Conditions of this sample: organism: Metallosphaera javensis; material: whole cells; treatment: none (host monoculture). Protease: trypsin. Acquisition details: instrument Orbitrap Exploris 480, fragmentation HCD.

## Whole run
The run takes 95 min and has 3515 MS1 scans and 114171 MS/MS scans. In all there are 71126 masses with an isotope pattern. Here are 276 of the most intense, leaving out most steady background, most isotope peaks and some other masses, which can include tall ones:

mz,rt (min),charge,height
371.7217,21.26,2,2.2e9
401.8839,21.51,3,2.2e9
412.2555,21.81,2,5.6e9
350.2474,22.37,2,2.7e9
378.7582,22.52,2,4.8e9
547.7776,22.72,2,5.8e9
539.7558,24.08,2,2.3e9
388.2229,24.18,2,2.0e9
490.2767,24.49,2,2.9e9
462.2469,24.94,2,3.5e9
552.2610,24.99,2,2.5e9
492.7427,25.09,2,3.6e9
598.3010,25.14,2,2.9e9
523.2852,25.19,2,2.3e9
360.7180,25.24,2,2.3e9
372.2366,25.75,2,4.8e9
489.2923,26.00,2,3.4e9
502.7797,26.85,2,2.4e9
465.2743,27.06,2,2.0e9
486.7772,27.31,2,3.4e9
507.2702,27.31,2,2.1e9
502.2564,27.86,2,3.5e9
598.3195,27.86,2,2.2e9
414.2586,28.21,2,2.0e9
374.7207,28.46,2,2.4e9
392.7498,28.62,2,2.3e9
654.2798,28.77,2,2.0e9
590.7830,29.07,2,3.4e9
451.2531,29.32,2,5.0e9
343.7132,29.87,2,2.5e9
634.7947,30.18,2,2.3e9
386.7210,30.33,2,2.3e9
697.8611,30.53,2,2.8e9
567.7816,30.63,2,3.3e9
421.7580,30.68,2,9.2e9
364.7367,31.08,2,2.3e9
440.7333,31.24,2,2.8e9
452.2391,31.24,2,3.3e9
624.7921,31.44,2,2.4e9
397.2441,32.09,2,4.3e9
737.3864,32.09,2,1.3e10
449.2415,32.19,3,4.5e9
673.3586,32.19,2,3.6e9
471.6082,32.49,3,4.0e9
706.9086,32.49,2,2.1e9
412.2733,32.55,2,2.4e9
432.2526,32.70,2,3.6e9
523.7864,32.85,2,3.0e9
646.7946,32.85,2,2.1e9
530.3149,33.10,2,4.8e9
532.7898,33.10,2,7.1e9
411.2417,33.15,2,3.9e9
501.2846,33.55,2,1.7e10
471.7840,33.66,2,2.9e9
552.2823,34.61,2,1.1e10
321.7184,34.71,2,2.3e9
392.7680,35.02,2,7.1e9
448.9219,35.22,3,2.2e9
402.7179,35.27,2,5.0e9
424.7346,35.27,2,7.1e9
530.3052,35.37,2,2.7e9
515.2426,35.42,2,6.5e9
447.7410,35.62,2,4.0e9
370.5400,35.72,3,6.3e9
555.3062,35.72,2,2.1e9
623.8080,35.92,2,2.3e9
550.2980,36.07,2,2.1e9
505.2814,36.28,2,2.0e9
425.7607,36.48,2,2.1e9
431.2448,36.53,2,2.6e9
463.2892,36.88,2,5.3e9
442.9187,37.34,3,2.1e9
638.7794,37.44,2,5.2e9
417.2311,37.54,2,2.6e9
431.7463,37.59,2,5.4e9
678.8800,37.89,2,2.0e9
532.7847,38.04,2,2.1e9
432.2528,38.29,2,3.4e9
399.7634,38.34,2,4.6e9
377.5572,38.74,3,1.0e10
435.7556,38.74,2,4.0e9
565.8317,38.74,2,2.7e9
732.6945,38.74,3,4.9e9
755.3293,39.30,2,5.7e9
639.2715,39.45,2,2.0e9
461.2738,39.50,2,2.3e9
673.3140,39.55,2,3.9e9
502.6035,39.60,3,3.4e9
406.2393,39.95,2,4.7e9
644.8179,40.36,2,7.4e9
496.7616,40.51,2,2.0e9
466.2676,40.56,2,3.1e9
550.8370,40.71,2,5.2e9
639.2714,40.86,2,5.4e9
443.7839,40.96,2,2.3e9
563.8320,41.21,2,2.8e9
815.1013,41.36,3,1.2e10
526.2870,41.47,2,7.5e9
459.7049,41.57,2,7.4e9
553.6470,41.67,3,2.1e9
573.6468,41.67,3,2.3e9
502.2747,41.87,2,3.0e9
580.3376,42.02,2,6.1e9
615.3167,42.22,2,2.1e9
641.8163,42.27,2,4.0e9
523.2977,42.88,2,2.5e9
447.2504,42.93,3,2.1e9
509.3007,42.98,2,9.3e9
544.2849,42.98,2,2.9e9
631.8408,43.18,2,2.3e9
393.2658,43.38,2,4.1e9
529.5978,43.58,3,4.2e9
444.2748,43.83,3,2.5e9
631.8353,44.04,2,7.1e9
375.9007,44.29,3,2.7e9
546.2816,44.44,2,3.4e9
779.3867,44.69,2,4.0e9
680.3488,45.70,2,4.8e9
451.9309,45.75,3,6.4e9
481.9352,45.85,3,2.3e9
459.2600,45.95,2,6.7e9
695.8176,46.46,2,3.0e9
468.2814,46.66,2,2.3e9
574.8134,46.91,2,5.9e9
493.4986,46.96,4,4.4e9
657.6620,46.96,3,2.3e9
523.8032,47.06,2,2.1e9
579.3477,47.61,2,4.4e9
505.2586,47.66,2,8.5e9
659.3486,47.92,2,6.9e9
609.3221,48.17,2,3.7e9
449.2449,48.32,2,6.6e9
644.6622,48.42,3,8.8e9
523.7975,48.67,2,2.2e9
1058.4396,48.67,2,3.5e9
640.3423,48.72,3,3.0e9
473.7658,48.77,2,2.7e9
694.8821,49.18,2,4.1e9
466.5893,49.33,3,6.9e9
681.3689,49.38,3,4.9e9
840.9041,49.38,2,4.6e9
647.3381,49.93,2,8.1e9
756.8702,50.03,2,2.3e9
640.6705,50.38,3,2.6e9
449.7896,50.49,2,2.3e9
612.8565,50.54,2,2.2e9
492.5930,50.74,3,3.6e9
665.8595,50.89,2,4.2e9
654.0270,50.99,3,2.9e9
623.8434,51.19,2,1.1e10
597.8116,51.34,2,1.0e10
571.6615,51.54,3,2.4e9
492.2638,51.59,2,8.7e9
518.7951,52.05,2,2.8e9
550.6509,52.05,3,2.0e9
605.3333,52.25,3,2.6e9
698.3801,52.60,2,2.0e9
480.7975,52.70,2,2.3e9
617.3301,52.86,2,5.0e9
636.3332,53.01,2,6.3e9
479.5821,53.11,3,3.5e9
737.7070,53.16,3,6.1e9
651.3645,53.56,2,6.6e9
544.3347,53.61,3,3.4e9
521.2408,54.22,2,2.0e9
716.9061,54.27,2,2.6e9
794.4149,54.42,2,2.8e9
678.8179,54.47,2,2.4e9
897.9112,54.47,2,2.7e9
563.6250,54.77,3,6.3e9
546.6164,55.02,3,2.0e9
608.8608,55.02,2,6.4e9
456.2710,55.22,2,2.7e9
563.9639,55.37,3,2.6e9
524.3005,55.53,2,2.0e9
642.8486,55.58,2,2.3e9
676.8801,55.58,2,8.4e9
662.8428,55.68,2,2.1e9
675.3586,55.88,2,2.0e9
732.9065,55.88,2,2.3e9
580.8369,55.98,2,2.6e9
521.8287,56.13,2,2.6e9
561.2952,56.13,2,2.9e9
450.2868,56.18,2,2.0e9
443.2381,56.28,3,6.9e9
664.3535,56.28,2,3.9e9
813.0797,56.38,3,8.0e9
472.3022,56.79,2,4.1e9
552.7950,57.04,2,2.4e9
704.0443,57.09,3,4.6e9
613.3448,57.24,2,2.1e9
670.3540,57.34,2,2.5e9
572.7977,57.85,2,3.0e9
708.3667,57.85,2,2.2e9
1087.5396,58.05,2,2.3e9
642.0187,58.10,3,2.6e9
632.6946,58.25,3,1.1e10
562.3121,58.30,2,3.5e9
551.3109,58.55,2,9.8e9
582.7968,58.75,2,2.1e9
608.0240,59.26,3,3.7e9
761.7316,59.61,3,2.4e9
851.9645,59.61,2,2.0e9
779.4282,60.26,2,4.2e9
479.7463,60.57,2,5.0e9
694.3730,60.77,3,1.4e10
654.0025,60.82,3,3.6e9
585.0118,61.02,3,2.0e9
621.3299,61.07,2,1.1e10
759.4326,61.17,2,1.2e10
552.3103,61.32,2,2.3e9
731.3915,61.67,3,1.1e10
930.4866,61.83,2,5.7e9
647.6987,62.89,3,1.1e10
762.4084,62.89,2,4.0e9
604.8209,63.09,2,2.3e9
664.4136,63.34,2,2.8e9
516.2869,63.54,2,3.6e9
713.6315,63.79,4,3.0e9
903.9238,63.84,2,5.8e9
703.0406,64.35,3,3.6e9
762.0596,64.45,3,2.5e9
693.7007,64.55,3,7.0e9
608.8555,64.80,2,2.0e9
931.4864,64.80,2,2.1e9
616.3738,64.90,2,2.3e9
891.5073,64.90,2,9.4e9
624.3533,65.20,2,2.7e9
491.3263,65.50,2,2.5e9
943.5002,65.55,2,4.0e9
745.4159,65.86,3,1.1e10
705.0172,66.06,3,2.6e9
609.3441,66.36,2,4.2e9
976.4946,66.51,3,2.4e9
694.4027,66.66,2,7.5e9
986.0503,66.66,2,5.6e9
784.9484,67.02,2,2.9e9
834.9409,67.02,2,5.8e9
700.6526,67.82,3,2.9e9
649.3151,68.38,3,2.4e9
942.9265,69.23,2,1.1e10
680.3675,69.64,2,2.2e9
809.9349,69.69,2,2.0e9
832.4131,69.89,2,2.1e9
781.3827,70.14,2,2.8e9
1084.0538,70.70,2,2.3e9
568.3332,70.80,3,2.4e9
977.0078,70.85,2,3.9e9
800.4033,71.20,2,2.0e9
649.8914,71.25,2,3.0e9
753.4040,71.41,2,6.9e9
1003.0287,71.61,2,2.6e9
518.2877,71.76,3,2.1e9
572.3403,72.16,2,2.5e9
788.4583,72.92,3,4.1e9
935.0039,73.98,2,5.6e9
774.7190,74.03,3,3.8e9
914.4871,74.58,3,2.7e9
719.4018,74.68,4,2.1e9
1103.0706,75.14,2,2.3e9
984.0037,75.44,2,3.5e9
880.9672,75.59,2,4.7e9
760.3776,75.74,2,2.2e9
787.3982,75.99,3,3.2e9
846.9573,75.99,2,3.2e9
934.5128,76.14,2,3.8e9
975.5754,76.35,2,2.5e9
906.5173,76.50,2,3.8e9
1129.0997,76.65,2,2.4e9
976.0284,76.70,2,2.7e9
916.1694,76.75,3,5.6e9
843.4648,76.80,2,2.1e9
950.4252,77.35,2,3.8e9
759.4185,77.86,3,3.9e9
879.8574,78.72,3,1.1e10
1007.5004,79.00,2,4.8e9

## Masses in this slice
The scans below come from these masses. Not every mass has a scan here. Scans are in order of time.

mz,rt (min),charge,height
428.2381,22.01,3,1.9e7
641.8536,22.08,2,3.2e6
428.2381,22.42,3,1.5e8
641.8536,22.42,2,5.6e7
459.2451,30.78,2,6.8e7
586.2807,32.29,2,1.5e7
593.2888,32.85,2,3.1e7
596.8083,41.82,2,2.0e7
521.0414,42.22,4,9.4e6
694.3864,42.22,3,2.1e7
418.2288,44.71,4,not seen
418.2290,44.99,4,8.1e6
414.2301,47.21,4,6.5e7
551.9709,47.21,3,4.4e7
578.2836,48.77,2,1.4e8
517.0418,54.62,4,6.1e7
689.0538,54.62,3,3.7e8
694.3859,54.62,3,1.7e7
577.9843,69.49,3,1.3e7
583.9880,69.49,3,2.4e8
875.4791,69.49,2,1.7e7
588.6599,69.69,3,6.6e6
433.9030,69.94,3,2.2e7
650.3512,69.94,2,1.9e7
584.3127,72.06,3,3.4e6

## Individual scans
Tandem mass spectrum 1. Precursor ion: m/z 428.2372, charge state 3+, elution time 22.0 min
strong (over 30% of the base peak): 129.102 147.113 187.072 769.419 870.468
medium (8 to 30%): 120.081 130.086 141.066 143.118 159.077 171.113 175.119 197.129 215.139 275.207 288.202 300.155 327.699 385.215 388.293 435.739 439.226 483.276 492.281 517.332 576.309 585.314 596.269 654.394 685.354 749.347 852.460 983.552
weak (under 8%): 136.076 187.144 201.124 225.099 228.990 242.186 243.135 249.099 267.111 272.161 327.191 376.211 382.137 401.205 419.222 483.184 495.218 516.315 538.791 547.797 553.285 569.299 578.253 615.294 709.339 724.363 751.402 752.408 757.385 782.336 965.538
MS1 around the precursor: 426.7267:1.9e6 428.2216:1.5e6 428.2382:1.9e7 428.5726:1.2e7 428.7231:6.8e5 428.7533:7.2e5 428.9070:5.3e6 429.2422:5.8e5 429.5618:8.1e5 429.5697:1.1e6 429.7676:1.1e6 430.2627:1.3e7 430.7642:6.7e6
Rank 1: LGELTDHELKK (99%)
Peak annotations:
* 129.102 = y1-H2O
* 130.086 = y1-NH3
* 143.118 = a2
* 147.113 = y1
* 159.077 = internal-GE-CO
* 171.113 = b2
* 187.072 = internal-GE
* 187.144 = internal-LT-CO
* 197.129 = internal-LT-H2O
* 215.139 = internal-LT
* 242.186 = internal-LK
* 243.135 = internal-EL
* 249.099 = internal-HE-H2O
* 267.111 = internal-HE
* 272.161 = a3
* 275.207 = y2
* 300.155 = b3
* 327.699 = y5^2
* 376.211 = y6-H2O^2
* 382.137 = internal-DHE
* 385.215 = y6^2
* 388.293 = y3
* 401.205 = internal-GELT
* 435.739 = y7^2
* 483.184 = internal-TDHE
* 483.276 = y8-H2O^2
* 492.281 = y8^2
* 495.218 = internal-DHEL
* 517.332 = y4
* 547.797 = y9-H2O^2
* 576.309 = y10-H2O^2
* 585.314 = y10^2
* 654.394 = y5
* 769.419 = y6
* 852.460 = y7-H2O
* 870.468 = y7
* 965.538 = y8-H2O
* 983.552 = y8

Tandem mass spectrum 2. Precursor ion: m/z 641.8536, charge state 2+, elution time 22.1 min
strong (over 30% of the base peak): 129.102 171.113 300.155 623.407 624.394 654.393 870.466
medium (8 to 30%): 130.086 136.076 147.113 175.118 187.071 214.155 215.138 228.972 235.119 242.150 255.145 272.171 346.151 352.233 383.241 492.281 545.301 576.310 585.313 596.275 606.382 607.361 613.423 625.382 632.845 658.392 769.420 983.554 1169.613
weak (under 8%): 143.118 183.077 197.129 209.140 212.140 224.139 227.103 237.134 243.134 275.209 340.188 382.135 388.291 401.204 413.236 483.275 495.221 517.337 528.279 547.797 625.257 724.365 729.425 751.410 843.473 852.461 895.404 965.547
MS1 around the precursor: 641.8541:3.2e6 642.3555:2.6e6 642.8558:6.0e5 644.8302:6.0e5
Same neutral mass as scan 1, in a different charge state and at about the same time. Shared peaks include scan 1's y3, y4, y5, y6, y7, y8, y8^2 and y10^2.
Rank 1: LGELTDHELKK (99%)
Peak annotations:
* 129.102 = y1-H2O
* 130.086 = y1-NH3
* 143.118 = a2
* 147.113 = y1
* 171.113 = b2
* 275.209 = y2
* 300.155 = b3
* 382.135 = internal-DHE
* 388.291 = y3
* 401.204 = internal-GELT
* 413.236 = b4
* 483.275 = y8-H2O^2
* 492.281 = y8^2
* 495.221 = internal-DHEL
* 517.337 = y4
* 547.797 = y9-H2O^2
* 576.310 = y10-H2O^2
* 585.313 = y10^2
* 632.845 = prec-H2O^2
* 654.393 = y5
* 751.410 = y6-H2O
* 769.420 = y6
* 852.461 = y7-H2O
* 870.466 = y7
* 965.547 = y8-H2O
* 983.554 = y8
* 1169.613 = y10

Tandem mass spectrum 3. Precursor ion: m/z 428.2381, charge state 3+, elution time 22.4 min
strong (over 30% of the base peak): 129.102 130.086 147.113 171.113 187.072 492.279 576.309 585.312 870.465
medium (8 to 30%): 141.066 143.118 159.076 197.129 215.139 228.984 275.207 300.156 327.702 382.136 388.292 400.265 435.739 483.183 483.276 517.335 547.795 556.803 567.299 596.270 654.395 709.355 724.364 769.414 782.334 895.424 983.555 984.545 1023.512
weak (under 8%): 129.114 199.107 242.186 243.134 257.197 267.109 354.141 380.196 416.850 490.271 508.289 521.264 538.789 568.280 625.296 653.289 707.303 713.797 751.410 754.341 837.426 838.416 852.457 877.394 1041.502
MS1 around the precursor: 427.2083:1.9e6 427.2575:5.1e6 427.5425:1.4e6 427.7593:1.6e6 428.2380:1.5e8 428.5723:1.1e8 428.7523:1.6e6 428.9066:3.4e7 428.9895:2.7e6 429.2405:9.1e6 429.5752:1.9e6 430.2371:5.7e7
The same neutral mass as scan 2, at another charge and at about the same time. Shared peaks include scan 2's y3, y4, y5, y6, y7, y8, y8^2 and y10^2.
Rank 1: LGELTDHELKK (99%)
Peak annotations:
* 129.102 = y1-H2O
* 130.086 = y1-NH3
* 143.118 = a2
* 147.113 = y1
* 159.076 = internal-GE-CO
* 171.113 = b2
* 187.072 = internal-GE
* 197.129 = internal-LT-H2O
* 215.139 = internal-LT
* 242.186 = internal-LK
* 243.134 = internal-EL
* 257.197 = y2-H2O
* 267.109 = internal-HE
* 275.207 = y2
* 300.156 = b3
* 327.702 = y5^2
* 354.141 = internal-TDH
* 380.196 = internal-HEL
* 382.136 = internal-DHE
* 388.292 = y3
* 435.739 = y7^2
* 483.183 = internal-TDHE
* 483.276 = y8-H2O^2
* 492.279 = y8^2
* 508.289 = internal-HELK
* 517.335 = y4
* 547.795 = y9-H2O^2
* 556.803 = y9^2
* 576.309 = y10-H2O^2
* 585.312 = y10^2
* 654.395 = y5
* 751.410 = y6-H2O
* 769.414 = y6
* 852.457 = y7-H2O
* 870.465 = y7
* 877.394 = b8-H2O
* 895.424 = b8
* 983.555 = y8

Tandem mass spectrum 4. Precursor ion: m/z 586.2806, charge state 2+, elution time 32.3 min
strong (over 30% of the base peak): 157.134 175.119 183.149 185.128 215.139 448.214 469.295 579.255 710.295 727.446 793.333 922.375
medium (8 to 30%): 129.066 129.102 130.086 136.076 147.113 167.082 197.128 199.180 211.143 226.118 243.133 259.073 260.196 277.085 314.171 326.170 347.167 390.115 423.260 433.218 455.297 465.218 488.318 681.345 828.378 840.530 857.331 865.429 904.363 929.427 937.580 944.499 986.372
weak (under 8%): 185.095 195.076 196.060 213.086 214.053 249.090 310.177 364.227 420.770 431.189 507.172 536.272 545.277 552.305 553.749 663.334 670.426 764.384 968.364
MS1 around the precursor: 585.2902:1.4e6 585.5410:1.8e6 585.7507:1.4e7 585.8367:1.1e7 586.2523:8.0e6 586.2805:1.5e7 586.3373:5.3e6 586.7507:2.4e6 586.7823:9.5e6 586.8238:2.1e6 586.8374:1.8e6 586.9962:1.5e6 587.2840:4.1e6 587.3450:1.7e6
Rank 1: EITM[Oxidation]EEYLK (99%)
Peak annotations:
* 129.102 = y1-H2O
* 130.086 = y1-NH3
* 136.076 = immonium Y
* 147.113 = y1
* 215.139 = a2
* 243.133 = b2
* 260.196 = y2
* 326.170 = b3-H2O
* 423.260 = y3
* 433.218 = y7-CH4SO^2
* 465.218 = y7^2
* 552.305 = y4
* 663.334 = y5-H2O
* 681.345 = y5
* 764.384 = y6-CH4SO
* 828.378 = y6
* 865.429 = y7-CH4SO
* 929.427 = y7
Probably mixed in: ALEMM[Oxidation]MTGDR, 2+, precursor 585.75. Ions: y1 175.119, b2 185.128, b3 314.171, y3 347.167, y4 448.214, y5 579.255, y7 857.331, y8 986.372

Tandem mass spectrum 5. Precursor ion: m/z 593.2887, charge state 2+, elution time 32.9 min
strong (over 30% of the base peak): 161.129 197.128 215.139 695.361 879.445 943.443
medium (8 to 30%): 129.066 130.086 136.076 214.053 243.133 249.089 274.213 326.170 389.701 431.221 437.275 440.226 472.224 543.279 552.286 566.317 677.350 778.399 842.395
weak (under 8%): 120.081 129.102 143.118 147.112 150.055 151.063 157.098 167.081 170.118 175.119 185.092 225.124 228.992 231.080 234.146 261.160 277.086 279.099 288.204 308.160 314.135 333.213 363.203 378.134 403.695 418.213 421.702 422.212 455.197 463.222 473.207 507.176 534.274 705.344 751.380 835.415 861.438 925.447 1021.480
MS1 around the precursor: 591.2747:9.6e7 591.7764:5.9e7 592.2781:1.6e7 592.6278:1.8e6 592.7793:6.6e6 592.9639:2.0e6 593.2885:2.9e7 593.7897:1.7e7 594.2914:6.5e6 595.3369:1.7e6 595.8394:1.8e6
Rank 1: unassigned

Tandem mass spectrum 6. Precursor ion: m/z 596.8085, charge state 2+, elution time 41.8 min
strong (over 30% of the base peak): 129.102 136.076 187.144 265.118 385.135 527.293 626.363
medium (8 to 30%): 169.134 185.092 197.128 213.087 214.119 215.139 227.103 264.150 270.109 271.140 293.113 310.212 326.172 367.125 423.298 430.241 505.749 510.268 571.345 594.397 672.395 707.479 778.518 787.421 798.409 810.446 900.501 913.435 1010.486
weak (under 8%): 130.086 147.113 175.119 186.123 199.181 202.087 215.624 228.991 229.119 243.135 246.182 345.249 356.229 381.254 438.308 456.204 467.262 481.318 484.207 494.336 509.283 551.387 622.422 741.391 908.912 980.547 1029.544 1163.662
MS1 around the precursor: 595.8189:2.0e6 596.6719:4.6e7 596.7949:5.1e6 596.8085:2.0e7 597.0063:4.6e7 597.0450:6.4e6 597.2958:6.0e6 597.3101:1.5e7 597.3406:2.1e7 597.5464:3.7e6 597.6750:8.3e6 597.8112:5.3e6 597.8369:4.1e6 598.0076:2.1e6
Rank 1: no confident match

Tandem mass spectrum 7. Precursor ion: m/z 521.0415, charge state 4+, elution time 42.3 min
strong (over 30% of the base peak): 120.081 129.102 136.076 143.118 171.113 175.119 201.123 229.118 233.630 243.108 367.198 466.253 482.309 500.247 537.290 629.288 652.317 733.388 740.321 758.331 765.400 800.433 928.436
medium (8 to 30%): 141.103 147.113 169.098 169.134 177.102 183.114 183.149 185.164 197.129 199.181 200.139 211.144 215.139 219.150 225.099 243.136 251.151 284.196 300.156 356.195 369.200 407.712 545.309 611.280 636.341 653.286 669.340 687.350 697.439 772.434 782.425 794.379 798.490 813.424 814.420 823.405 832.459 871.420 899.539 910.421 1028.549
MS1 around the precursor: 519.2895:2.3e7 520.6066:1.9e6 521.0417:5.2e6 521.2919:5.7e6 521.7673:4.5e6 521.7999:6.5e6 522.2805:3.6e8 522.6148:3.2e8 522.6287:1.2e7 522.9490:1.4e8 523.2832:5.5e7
Rank 1: DLVLHSM[Oxidation]SVALTTSKPPLR (90%)
Peak annotations:
* 175.119 = y1
* 201.123 = a2
* 229.118 = b2
* 482.309 = y4
* 636.341 = b18^3
* 697.439 = y6
* 794.379 = b7-H2O
* 798.490 = y7
* 800.433 = b15^2
* 899.539 = y8

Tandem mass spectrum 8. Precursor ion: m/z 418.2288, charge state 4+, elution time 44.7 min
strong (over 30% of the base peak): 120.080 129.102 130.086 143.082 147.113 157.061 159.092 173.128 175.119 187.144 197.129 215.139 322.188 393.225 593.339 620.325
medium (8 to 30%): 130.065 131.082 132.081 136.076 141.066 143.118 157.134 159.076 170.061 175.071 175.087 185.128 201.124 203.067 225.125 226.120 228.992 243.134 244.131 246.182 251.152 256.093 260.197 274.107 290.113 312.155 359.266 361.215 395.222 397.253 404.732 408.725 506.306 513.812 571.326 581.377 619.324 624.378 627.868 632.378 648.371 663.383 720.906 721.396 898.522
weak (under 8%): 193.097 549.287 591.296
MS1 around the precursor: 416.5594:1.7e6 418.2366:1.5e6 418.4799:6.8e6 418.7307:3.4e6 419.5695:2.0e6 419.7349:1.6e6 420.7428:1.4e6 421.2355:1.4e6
Rank 1: AASDALDKGLM[Oxidation]AIHIK (99%)
Peak annotations:
* 129.102 = y1-H2O
* 130.086 = y1-NH3
* 143.082 = b2
* 147.113 = y1
* 260.197 = y2
* 397.253 = y3
* 513.812 = y9^2
* 571.326 = y10^2
* 581.377 = y5
* 627.868 = y11^2
* 663.383 = y12^2
* 720.906 = y13^2
* 898.522 = y8

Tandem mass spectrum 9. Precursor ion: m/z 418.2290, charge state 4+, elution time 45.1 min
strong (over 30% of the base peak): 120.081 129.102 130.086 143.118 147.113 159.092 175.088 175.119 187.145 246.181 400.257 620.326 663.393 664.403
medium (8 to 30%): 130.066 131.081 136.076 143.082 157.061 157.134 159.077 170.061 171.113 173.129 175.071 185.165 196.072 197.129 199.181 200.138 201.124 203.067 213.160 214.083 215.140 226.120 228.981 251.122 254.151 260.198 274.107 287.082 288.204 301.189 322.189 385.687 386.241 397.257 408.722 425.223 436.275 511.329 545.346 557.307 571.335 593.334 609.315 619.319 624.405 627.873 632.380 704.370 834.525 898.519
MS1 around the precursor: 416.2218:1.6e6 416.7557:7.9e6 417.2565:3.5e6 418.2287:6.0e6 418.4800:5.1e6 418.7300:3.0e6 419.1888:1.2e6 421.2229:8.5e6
The same precursor as scan 8 and at about the same time. The peaks in common include scan 8's b2, y1, y2, y3, y8, y11^2 and y12^2.
Rank 1: AASDALDKGLM[Oxidation]AIHIK (99%)
Peak annotations:
* 129.102 = y1-H2O
* 130.086 = y1-NH3
* 143.082 = b2
* 147.113 = y1
* 260.198 = y2
* 397.257 = y3
* 557.307 = prec^3
* 627.873 = y11^2
* 663.393 = y12^2
* 834.525 = y8-CH4SO
* 898.519 = y8

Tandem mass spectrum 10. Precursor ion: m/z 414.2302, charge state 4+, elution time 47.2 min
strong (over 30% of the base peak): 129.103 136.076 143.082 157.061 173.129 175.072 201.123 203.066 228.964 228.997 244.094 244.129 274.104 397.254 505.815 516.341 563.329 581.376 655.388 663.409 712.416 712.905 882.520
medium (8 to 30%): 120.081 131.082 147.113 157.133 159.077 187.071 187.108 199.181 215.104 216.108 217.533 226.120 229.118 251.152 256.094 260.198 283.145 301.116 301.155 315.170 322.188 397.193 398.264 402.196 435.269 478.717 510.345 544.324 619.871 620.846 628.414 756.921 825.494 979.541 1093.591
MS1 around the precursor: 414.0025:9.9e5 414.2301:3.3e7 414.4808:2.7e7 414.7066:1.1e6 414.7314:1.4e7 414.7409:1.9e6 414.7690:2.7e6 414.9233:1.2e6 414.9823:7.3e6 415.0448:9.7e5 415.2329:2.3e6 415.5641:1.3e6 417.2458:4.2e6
Against scan 8, this peptide measures about 15.99 Da lighter. The peaks in common include that scan's b2, y1, y2, y3 and y5. Shifted by that mass, divided by the ion's charge: scan 8's y8 to 882.520, y9^2 to 505.815, y10^2 to 563.329, y11^2 to 619.871, y12^2 to 655.388.
Rank 1: AASDALDKGLMAIHIK (99%)
Peak annotations:
* 129.103 = y1-H2O
* 143.082 = b2
* 147.113 = y1
* 256.094 = internal-ASD-H2O
* 260.198 = y2
* 274.104 = internal-ASD
* 322.188 = internal-AIH
* 397.254 = y3
* 505.815 = y9^2
* 510.345 = y4
* 563.329 = y10^2
* 581.376 = y5
* 619.871 = y11^2
* 655.388 = y12^2
* 712.416 = y6
* 712.905 = y13^2
* 825.494 = y7
* 882.520 = y8

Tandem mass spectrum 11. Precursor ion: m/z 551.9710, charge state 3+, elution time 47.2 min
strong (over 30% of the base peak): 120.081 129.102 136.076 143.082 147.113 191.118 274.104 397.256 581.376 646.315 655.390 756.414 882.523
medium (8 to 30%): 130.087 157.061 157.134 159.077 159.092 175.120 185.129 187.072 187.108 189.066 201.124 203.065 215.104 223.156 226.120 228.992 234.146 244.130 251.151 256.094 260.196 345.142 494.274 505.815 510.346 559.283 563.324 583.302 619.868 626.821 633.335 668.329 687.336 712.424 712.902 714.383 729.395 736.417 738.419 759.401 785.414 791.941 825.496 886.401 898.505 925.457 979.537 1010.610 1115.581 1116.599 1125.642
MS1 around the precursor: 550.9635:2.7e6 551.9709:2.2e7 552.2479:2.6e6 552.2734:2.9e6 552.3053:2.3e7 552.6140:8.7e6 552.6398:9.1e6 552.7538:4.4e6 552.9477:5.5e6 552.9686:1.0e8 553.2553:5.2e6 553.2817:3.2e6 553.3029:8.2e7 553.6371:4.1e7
The same neutral mass as scan 10, in a different charge state and at about the same time. Recurring here: that scan's y6, y7, y8, y9^2, y10^2, y11^2, y12^2 and y13^2.
Rank 1: AASDALDKGLMAIHIK (99%)
Peak annotations:
* 129.102 = y1-H2O
* 130.087 = y1-NH3
* 143.082 = b2
* 147.113 = y1
* 157.134 = internal-AL-CO
* 159.077 = internal-AS
* 185.129 = internal-AL
* 187.072 = internal-DA
* 203.065 = internal-SD
* 223.156 = internal-IH-CO
* 244.130 = internal-DK
* 251.151 = internal-IH
* 256.094 = internal-ASD-H2O
* 260.196 = y2
* 274.104 = internal-ASD
* 345.142 = b4
* 397.256 = y3
* 505.815 = y9^2
* 510.346 = y4
* 563.324 = y10^2
* 581.376 = y5
* 619.868 = y11^2
* 655.390 = y12^2
* 712.424 = y6
* 712.902 = y13^2
* 756.414 = y14^2
* 791.941 = y15^2
* 825.496 = y7
* 882.523 = y8
* 925.457 = b10-NH3
* 1010.610 = y9
* 1125.642 = y10

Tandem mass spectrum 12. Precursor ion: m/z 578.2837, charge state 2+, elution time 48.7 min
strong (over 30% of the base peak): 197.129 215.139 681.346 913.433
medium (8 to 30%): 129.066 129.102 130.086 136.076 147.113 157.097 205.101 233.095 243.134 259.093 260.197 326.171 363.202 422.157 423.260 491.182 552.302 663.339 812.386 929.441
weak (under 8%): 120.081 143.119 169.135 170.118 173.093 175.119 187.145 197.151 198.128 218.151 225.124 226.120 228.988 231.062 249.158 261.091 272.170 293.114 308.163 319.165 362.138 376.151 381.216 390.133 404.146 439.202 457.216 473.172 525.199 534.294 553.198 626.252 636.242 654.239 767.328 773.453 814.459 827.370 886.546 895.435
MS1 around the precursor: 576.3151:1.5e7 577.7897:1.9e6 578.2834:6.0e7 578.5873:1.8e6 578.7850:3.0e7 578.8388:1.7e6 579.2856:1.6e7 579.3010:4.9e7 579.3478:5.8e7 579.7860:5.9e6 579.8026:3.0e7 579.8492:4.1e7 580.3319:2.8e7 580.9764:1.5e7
Against scan 4, this peptide measures about 15.99 Da lighter. Recurring here: scan 4's b2, y1, y2, y3, y4 and y5. Shifted by that mass, divided by the ion's charge: scan 4's y6 to 812.386, y7 to 913.433, y7^2 to 457.216.
Rank 1: EITMEEYLK (99%)
Peak annotations:
* 129.102 = y1-H2O
* 130.086 = y1-NH3
* 136.076 = immonium Y
* 147.113 = y1
* 205.101 = internal-TM-CO
* 215.139 = a2
* 225.124 = b2-H2O
* 233.095 = internal-TM
* 243.134 = b2
* 259.093 = internal-EE
* 260.197 = y2
* 261.091 = internal-ME
* 293.114 = internal-EY
* 326.171 = b3-H2O
* 362.138 = internal-TME
* 390.133 = internal-MEE
* 404.146 = internal-EEY-H2O
* 422.157 = internal-EEY
* 423.260 = y3
* 457.216 = y7^2
* 491.182 = internal-TMEE
* 534.294 = y4-H2O
* 552.302 = y4
* 553.198 = internal-MEEY
* 663.339 = y5-H2O
* 681.346 = y5
* 812.386 = y6
* 913.433 = y7

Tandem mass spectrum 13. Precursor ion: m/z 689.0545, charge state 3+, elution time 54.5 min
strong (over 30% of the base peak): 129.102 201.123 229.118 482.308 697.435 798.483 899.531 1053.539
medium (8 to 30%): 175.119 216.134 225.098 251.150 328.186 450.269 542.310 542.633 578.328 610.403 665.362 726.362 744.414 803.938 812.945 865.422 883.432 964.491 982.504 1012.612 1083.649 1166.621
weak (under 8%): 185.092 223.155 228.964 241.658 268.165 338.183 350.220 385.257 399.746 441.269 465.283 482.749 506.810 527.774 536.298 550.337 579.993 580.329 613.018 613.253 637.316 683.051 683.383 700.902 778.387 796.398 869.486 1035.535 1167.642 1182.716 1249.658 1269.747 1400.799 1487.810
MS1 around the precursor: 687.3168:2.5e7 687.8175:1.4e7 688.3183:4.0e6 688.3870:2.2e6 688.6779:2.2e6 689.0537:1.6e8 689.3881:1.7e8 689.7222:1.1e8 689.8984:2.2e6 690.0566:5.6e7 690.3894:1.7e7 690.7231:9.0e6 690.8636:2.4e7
Against scan 7, the neutral mass is about 16.00 Da lighter. Recurring here: scan 7's b2, y1, y4, y6, y7 and y8.
Rank 1: DLVLHSMSVALTTSKPPLR (99%)
Peak annotations:
* 175.119 = y1
* 201.123 = a2
* 216.134 = internal-SK
* 223.155 = internal-LH-CO
* 225.098 = internal-HS
* 229.118 = b2
* 241.658 = y4^2
* 251.150 = internal-LH
* 328.186 = b3
* 338.183 = internal-LHS
* 350.220 = internal-VLH
* 385.257 = y3
* 399.746 = y7^2
* 441.269 = b4
* 450.269 = y8^2
* 465.283 = y4-NH3
* 482.308 = y4
* 482.749 = b9-H2O^2
* 506.810 = y9^2
* 550.337 = a5
* 578.328 = b5
* 579.993 = y16^3
* 580.329 = y16^3 isotope
* 610.403 = y5
* 613.018 = y17^3
* 665.362 = b6
* 683.051 = prec-H2O^3
* 683.383 = prec-NH3^3
* 697.435 = y6
* 700.902 = y13^2
* 744.414 = y14^2
* 778.387 = b7-H2O
* 796.398 = b7
* 798.483 = y7
* 803.938 = y15-H2O^2
* 812.945 = y15^2
* 865.422 = b8-H2O
* 869.486 = y16^2
* 883.432 = b8
* 899.531 = y8
* 964.491 = b9-H2O
* 982.504 = b9
* 1012.612 = y9
* 1035.535 = b10-H2O
* 1053.539 = b10
* 1083.649 = y10
* 1166.621 = b11
* 1182.716 = y11
* 1249.658 = b12-H2O
* 1269.747 = y12
* 1400.799 = y13
* 1487.810 = y14

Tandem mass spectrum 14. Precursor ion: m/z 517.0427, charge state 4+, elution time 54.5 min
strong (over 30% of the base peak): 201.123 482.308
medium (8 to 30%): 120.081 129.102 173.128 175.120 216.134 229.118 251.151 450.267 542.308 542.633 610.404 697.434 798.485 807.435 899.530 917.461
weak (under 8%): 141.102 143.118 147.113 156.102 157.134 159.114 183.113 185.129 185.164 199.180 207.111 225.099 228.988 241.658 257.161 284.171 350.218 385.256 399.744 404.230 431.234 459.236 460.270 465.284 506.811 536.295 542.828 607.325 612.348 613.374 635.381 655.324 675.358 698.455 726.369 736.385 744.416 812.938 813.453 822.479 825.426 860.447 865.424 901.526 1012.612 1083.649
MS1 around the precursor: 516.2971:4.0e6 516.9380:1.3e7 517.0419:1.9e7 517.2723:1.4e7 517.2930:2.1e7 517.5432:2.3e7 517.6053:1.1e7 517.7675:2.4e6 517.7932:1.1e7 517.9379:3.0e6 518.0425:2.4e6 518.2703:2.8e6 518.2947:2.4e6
The same neutral mass as scan 13, at another charge and at about the same time. The peaks in common include that scan's y7^2, y8, y8^2, y9, y9^2, y10, y14^2 and y15^2.
Rank 1: DLVLHSMSVALTTSKPPLR (99%)
Peak annotations:
* 157.134 = internal-AL-CO
* 175.120 = y1
* 185.129 = internal-AL
* 201.123 = a2
* 216.134 = internal-SK
* 225.099 = internal-HS
* 229.118 = b2
* 241.658 = y4^2
* 251.151 = internal-LH
* 350.218 = internal-VLH
* 385.256 = y3
* 399.744 = y7^2
* 450.267 = y8^2
* 465.284 = y4-NH3
* 482.308 = y4
* 506.811 = y9^2
* 610.404 = y5
* 635.381 = y12^2
* 697.434 = y6
* 744.416 = y14^2
* 798.485 = y7
* 812.938 = y15^2
* 865.424 = b8-H2O
* 899.530 = y8
* 1012.612 = y9
* 1083.649 = y10

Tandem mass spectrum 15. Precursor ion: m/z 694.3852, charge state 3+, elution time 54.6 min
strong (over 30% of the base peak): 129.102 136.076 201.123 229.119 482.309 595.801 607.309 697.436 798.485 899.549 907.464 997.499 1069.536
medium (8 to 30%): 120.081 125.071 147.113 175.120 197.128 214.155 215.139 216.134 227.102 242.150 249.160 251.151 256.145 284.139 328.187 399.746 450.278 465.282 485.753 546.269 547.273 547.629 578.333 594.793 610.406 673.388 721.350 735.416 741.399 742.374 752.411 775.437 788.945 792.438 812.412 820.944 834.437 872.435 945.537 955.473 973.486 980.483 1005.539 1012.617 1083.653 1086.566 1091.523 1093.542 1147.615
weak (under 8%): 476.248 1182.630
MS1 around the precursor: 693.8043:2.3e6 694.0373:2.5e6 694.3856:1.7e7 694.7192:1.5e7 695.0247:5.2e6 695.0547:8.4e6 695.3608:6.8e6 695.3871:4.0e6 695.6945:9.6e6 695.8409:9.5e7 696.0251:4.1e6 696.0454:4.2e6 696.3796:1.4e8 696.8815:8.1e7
The same neutral mass as scan 7, in a different charge state, but 12 min later. Recurring here: that scan's b2, y1, y4, y6 and y7.
Rank 1: DLVLHSM[Oxidation]SVALTTSKPPLR (99%)
Peak annotations:
* 175.120 = y1
* 197.128 = internal-LT-H2O
* 201.123 = a2
* 215.139 = internal-LT
* 216.134 = internal-SK
* 229.119 = b2
* 251.151 = internal-LH
* 328.187 = b3
* 399.746 = y7^2
* 465.282 = y4-NH3
* 482.309 = y4
* 578.333 = b5
* 610.406 = y5
* 697.436 = y6
* 752.411 = y14^2
* 788.945 = y15-CH4SO^2
* 798.485 = y7
* 820.944 = y15^2
* 980.483 = b9-H2O
* 1005.539 = b10-CH4SO
* 1012.617 = y9
* 1069.536 = b10
* 1083.653 = y10
* 1182.630 = b11

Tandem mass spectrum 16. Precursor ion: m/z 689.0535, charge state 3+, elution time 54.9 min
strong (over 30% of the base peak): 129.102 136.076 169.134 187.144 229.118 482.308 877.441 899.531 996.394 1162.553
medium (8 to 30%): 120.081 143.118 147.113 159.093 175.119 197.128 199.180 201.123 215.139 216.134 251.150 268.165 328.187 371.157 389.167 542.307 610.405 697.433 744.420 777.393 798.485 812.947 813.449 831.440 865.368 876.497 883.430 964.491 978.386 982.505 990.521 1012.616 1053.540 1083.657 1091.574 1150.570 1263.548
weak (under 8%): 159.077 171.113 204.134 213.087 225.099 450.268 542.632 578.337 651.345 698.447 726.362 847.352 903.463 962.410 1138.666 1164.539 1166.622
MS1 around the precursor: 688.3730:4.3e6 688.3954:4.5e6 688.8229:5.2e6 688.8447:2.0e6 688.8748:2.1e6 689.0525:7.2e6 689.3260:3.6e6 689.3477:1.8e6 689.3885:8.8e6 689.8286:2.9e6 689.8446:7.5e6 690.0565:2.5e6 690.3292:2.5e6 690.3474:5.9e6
The same precursor as scan 13 and at about the same time. Shared peaks include that scan's y6, y7, y8, y8^2, y9, y10, y14^2 and y15^2.
Rank 1: DLVLHSMSVALTTSKPPLR (99%)
Peak annotations:
* 175.119 = y1
* 201.123 = a2
* 229.118 = b2
* 328.187 = b3
* 450.268 = y8^2
* 482.308 = y4
* 578.337 = b5
* 610.405 = y5
* 697.433 = y6
* 744.420 = y14^2
* 798.485 = y7
* 812.947 = y15^2
* 813.449 = y15^2 isotope
* 883.430 = b8
* 899.531 = y8
* 964.491 = b9-H2O
* 982.505 = b9
* 1012.616 = y9
* 1053.540 = b10
* 1083.657 = y10
* 1166.622 = b11

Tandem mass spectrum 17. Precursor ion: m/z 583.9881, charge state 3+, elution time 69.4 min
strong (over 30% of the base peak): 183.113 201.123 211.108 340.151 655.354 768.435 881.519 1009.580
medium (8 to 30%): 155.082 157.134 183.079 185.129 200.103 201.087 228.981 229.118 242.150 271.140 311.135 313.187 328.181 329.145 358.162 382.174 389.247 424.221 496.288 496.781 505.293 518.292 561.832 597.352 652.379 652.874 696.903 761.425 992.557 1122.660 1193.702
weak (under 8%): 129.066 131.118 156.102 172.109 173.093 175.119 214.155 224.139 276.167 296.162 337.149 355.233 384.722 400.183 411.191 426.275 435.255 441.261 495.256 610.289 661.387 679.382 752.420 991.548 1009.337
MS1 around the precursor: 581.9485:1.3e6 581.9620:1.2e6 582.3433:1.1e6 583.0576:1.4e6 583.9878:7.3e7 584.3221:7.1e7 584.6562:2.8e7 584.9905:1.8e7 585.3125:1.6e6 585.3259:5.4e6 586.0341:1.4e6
Rank 1: EVEAQALQIIHELTR (99%)
Peak annotations:
* 157.134 = internal-AL-CO
* 172.109 = internal-AQ-CO
* 173.093 = internal-EA-CO
* 175.119 = y1
* 185.129 = internal-AL
* 200.103 = internal-AQ
* 201.087 = internal-EA
* 201.123 = a2
* 211.108 = b2-H2O
* 214.155 = internal-LQ-CO
* 229.118 = b2
* 242.150 = internal-LQ
* 271.140 = internal-AQA
* 276.167 = y2
* 311.135 = internal-EAQ-H2O
* 313.187 = internal-QAL
* 328.181 = y5^2
* 329.145 = internal-EAQ
* 340.151 = b3-H2O
* 355.233 = internal-LQI
* 358.162 = b3
* 384.722 = y6^2
* 389.247 = y3
* 400.183 = internal-EAQA
* 411.191 = b4-H2O
* 441.261 = y7^2
* 496.288 = y8-H2O^2
* 496.781 = y8-NH3^2
* 505.293 = y8^2
* 518.292 = y4
* 561.832 = y9^2
* 597.352 = y10^2
* 610.289 = b6-H2O
* 652.379 = y11-H2O^2
* 652.874 = y11-NH3^2
* 655.354 = y5
* 661.387 = y11^2
* 696.903 = y12^2
* 752.420 = y13-H2O^2
* 761.425 = y13^2
* 768.435 = y6
* 881.519 = y7
* 992.557 = y8-NH3
* 1009.580 = y8
* 1122.660 = y9
* 1193.702 = y10

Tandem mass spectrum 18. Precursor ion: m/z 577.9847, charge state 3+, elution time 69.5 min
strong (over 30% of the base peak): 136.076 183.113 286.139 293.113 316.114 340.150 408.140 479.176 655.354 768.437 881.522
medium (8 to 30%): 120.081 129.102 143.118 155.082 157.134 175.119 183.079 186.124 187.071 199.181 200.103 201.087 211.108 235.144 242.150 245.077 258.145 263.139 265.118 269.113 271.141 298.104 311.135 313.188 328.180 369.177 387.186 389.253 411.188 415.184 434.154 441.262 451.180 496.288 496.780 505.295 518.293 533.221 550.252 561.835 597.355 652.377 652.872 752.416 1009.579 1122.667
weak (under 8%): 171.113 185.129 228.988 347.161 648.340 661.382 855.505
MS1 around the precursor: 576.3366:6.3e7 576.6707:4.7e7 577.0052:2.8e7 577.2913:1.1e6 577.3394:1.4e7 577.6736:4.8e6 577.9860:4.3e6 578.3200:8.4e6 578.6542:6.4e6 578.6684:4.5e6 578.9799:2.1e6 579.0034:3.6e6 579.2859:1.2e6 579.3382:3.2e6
Against scan 17, the neutral mass is about 18.01 Da lighter. The peaks in common include that scan's y7, y7^2, y8, y8^2, y9, y9^2, y10^2 and y11^2. Shifted by that mass, divided by the ion's charge: that scan's b3 to 340.150, y13^2 to 752.416.
Rank 1: EVE[Dehydrated]AQALQIIHELTR (75%) / E[Dehydrated]VEAQALQIIHELTR (5%)
Peak annotations (best match):
* 175.119 = y1
* 186.124 = y3-H2O^2
* 211.108 = b2-H2O
* 271.141 = internal-AQA
* 311.135 = internal-E[Dehydrated]AQ
* 313.188 = internal-QAL
* 328.180 = y5^2
* 340.150 = b3
* 389.253 = y3
* 411.188 = b4
* 441.262 = y7^2
* 496.288 = y8-H2O^2
* 496.780 = y8-NH3^2
* 505.295 = y8^2
* 518.293 = y4
* 561.835 = y9^2
* 597.355 = y10^2
* 652.377 = y11-H2O^2
* 652.872 = y11-NH3^2
* 655.354 = y5
* 661.382 = y11^2
* 752.416 = y13^2
* 768.437 = y6
* 881.522 = y7
* 1009.579 = y8
* 1122.667 = y9

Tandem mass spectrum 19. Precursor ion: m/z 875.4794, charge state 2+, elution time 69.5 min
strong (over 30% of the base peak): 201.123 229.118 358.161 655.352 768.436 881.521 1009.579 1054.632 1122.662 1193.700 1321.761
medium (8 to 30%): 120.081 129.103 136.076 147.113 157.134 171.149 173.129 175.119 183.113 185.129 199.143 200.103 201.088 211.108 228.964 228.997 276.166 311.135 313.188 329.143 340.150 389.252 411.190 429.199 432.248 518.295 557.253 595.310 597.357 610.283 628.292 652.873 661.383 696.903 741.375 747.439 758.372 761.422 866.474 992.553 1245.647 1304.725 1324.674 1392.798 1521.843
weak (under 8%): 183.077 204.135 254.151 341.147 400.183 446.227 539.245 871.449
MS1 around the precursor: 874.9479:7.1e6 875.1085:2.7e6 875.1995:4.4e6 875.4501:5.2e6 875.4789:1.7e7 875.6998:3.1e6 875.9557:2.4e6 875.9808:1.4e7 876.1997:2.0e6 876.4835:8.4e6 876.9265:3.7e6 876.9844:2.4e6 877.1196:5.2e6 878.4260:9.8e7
The same neutral mass as scan 17, in a different charge state and at about the same time. The peaks in common include scan 17's y7, y8, y9, y10, y10^2, y11^2, y12^2 and y13^2.
Rank 1: EVEAQALQIIHELTR (99%)
Peak annotations:
* 157.134 = internal-AL-CO
* 175.119 = y1
* 183.077 = internal-EA-H2O
* 185.129 = internal-AL
* 200.103 = internal-AQ
* 201.088 = internal-EA
* 201.123 = a2
* 211.108 = b2-H2O
* 229.118 = b2
* 276.166 = y2
* 311.135 = internal-EAQ-H2O
* 313.188 = internal-QAL
* 329.143 = internal-EAQ
* 340.150 = b3-H2O
* 358.161 = b3
* 389.252 = y3
* 400.183 = internal-EAQA
* 411.190 = b4-H2O
* 429.199 = b4
* 518.295 = y4
* 539.245 = b5-H2O
* 557.253 = b5
* 597.357 = y10^2
* 610.283 = b6-H2O
* 628.292 = b6
* 652.873 = y11-NH3^2
* 655.352 = y5
* 661.383 = y11^2
* 696.903 = y12^2
* 741.375 = b7
* 761.422 = y13^2
* 768.436 = y6
* 866.474 = prec-H2O^2
* 881.521 = y7
* 992.553 = y8-NH3
* 1009.579 = y8
* 1122.662 = y9
* 1193.700 = y10
* 1304.725 = y11-NH3
* 1321.761 = y11
* 1392.798 = y12
* 1521.843 = y13

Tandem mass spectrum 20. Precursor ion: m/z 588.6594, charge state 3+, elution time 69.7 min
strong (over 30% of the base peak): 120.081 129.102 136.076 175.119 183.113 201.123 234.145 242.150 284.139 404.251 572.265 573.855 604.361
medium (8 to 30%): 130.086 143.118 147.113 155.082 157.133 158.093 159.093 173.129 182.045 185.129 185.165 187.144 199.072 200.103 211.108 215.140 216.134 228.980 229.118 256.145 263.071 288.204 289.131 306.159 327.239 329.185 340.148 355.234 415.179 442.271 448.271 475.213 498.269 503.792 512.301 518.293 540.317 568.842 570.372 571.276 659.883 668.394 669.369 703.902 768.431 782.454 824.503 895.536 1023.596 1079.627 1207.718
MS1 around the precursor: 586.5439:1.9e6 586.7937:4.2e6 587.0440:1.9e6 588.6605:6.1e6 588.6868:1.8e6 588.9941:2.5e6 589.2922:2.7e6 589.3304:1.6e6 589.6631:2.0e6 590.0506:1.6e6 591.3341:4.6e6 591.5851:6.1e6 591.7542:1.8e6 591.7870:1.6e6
Relative to scan 19, this peptide measures about 14.01 Da heavier. Shared peaks include scan 19's b2 and y1. Shifted by that mass: scan 19's y5 to 669.369, y6 to 782.454, y7 to 895.536, y8 to 1023.596, y10 to 1207.718.
Rank 1: EVEAQALQIIHE[Methyl]LTR (50%)
Peak annotations:
* 158.093 = y1-NH3
* 175.119 = y1
* 201.123 = a2
* 211.108 = b2-H2O
* 229.118 = b2
* 340.148 = b3-H2O
* 355.234 = internal-LQI
* 448.271 = y7^2
* 503.792 = y8-NH3^2
* 512.301 = y8^2
* 568.842 = y9^2
* 604.361 = y10^2
* 659.883 = y11-NH3^2
* 668.394 = y11^2
* 669.369 = y5
* 768.431 = y13^2
* 782.454 = y6
* 895.536 = y7
* 1023.596 = y8
* 1207.718 = y10

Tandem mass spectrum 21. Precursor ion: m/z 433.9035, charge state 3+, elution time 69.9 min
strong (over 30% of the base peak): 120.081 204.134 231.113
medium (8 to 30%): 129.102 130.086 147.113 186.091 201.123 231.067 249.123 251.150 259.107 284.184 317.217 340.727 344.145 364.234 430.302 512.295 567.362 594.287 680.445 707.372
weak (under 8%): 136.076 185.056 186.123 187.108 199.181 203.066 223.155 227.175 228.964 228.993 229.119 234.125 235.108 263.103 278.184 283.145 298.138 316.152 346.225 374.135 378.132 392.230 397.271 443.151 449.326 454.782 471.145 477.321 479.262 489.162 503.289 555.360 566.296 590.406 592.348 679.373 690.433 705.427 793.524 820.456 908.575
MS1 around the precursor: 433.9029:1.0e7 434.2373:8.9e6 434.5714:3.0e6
Rank 1: EFDDILHLIGK (99%)
Peak annotations:
* 120.081 = immonium F
* 129.102 = y1-H2O
* 130.086 = y1-NH3
* 147.113 = y1
* 186.123 = y2-H2O
* 187.108 = y2-NH3
* 199.181 = internal-IL-CO
* 201.123 = internal-DI-CO
* 204.134 = y2
* 223.155 = internal-LH-CO
* 227.175 = internal-IL
* 229.119 = internal-DI
* 235.108 = internal-FD-CO
* 249.123 = a2
* 251.150 = internal-LH
* 259.107 = b2-H2O
* 263.103 = internal-FD
* 284.184 = y5^2
* 317.217 = y3
* 340.727 = y6^2
* 344.145 = internal-DDI
* 364.234 = internal-ILH
* 374.135 = b3-H2O
* 378.132 = internal-FDD
* 397.271 = y7^2
* 430.302 = y4
* 454.782 = y8^2
* 477.321 = internal-ILHL
* 479.262 = internal-DILH
* 489.162 = b4-H2O
* 503.289 = y9-H2O^2
* 512.295 = y9^2
* 567.362 = y5
* 680.445 = y6
* 793.524 = y7

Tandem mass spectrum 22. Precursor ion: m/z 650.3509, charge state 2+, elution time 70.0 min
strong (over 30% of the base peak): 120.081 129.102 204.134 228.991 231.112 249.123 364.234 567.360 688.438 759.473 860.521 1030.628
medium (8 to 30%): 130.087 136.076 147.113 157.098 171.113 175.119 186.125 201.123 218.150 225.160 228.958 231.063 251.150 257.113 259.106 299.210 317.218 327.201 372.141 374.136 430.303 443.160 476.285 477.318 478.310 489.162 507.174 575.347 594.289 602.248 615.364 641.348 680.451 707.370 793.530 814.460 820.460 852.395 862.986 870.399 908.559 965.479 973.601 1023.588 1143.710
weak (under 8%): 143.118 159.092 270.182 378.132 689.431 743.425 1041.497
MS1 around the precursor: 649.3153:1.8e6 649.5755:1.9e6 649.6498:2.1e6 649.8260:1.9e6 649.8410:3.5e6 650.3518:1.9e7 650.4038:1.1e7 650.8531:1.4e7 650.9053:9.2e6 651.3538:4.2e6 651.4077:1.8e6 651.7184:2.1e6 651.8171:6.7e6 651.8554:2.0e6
Same neutral mass as scan 21, in a different charge state and at about the same time. Shared peaks include that scan's y1, y2, y3, y4, y5, y6 and y7.
Rank 1: EFDDILHLIGK (99%)
Peak annotations:
* 120.081 = immonium F
* 129.102 = y1-H2O
* 130.087 = y1-NH3
* 147.113 = y1
* 186.125 = y2-H2O
* 204.134 = y2
* 249.123 = a2
* 259.106 = b2-H2O
* 299.210 = y3-H2O
* 317.218 = y3
* 364.234 = internal-ILH
* 374.136 = b3-H2O
* 378.132 = internal-FDD
* 430.303 = y4
* 477.318 = internal-ILHL
* 489.162 = b4-H2O
* 507.174 = b4
* 567.360 = y5
* 602.248 = b5-H2O
* 641.348 = prec-H2O^2
* 680.451 = y6
* 793.530 = y7
* 852.395 = b7-H2O
* 870.399 = b7
* 908.559 = y8
* 965.479 = b8-H2O
* 1023.588 = y9

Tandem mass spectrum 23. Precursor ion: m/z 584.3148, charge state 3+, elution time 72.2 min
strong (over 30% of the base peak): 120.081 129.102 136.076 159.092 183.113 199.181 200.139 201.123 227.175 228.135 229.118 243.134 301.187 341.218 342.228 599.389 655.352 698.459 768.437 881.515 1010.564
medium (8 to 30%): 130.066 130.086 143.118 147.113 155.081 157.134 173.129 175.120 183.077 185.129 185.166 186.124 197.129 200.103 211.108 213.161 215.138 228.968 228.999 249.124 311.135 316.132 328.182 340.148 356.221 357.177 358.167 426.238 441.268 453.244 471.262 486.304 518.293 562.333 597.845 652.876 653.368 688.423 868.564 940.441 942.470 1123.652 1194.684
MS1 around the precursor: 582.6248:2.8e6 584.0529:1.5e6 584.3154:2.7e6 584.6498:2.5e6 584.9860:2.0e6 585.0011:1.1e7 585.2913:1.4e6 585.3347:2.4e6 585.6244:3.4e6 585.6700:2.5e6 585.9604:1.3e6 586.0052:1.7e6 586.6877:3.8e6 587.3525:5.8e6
Relative to scan 19, the neutral mass is about 0.98 Da heavier. Shared peaks include scan 19's b2, b3, y1, y4, y5, y6 and y7. Shifted by that mass, divided by the ion's charge: scan 19's y8 to 1010.564, y9 to 1123.652, y10 to 1194.684, y10^2 to 597.845.
Rank 1: EVEAQALQ[Deamidated]IIHELTR (99%)
Peak annotations:
* 175.120 = y1
* 186.124 = y3-H2O^2
* 201.123 = a2
* 211.108 = b2-H2O
* 229.118 = b2
* 328.182 = y5^2
* 340.148 = b3-H2O
* 356.221 = internal-LQ[Deamidated]I
* 358.167 = b3
* 441.268 = y7^2
* 518.293 = y4
* 562.333 = y9^2
* 597.845 = y10^2
* 652.876 = y11-H2O^2
* 653.368 = y11-NH3^2
* 655.352 = y5
* 768.437 = y6
* 881.515 = y7
* 1010.564 = y8
* 1123.652 = y9
* 1194.684 = y10

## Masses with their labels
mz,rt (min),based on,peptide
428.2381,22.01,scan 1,LGELTDHELKK
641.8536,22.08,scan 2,LGELTDHELKK
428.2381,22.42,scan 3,LGELTDHELKK
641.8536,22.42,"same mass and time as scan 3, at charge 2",LGELTDHELKK
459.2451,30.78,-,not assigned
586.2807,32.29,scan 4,EITM[Oxidation]EEYLK
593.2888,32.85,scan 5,not assigned
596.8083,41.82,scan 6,not assigned
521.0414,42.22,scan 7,DLVLHSM[Oxidation]SVALTTSKPPLR
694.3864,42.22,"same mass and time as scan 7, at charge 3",DLVLHSM[Oxidation]SVALTTSKPPLR
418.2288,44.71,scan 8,AASDALDKGLM[Oxidation]AIHIK
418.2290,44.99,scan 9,AASDALDKGLM[Oxidation]AIHIK
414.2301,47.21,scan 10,AASDALDKGLMAIHIK
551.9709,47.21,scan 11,AASDALDKGLMAIHIK
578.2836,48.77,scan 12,EITMEEYLK
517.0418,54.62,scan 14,DLVLHSMSVALTTSKPPLR
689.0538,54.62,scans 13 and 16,DLVLHSMSVALTTSKPPLR
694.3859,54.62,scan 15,DLVLHSM[Oxidation]SVALTTSKPPLR
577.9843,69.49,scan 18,EVE[Dehydrated]AQALQIIHELTR (uncertain)
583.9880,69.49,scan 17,EVEAQALQIIHELTR
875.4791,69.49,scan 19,EVEAQALQIIHELTR
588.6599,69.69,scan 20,EVEAQALQIIHE[Methyl]LTR (uncertain)
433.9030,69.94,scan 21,EFDDILHLIGK
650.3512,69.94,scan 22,EFDDILHLIGK
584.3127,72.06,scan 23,EVEAQALQ[Deamidated]IIHELTR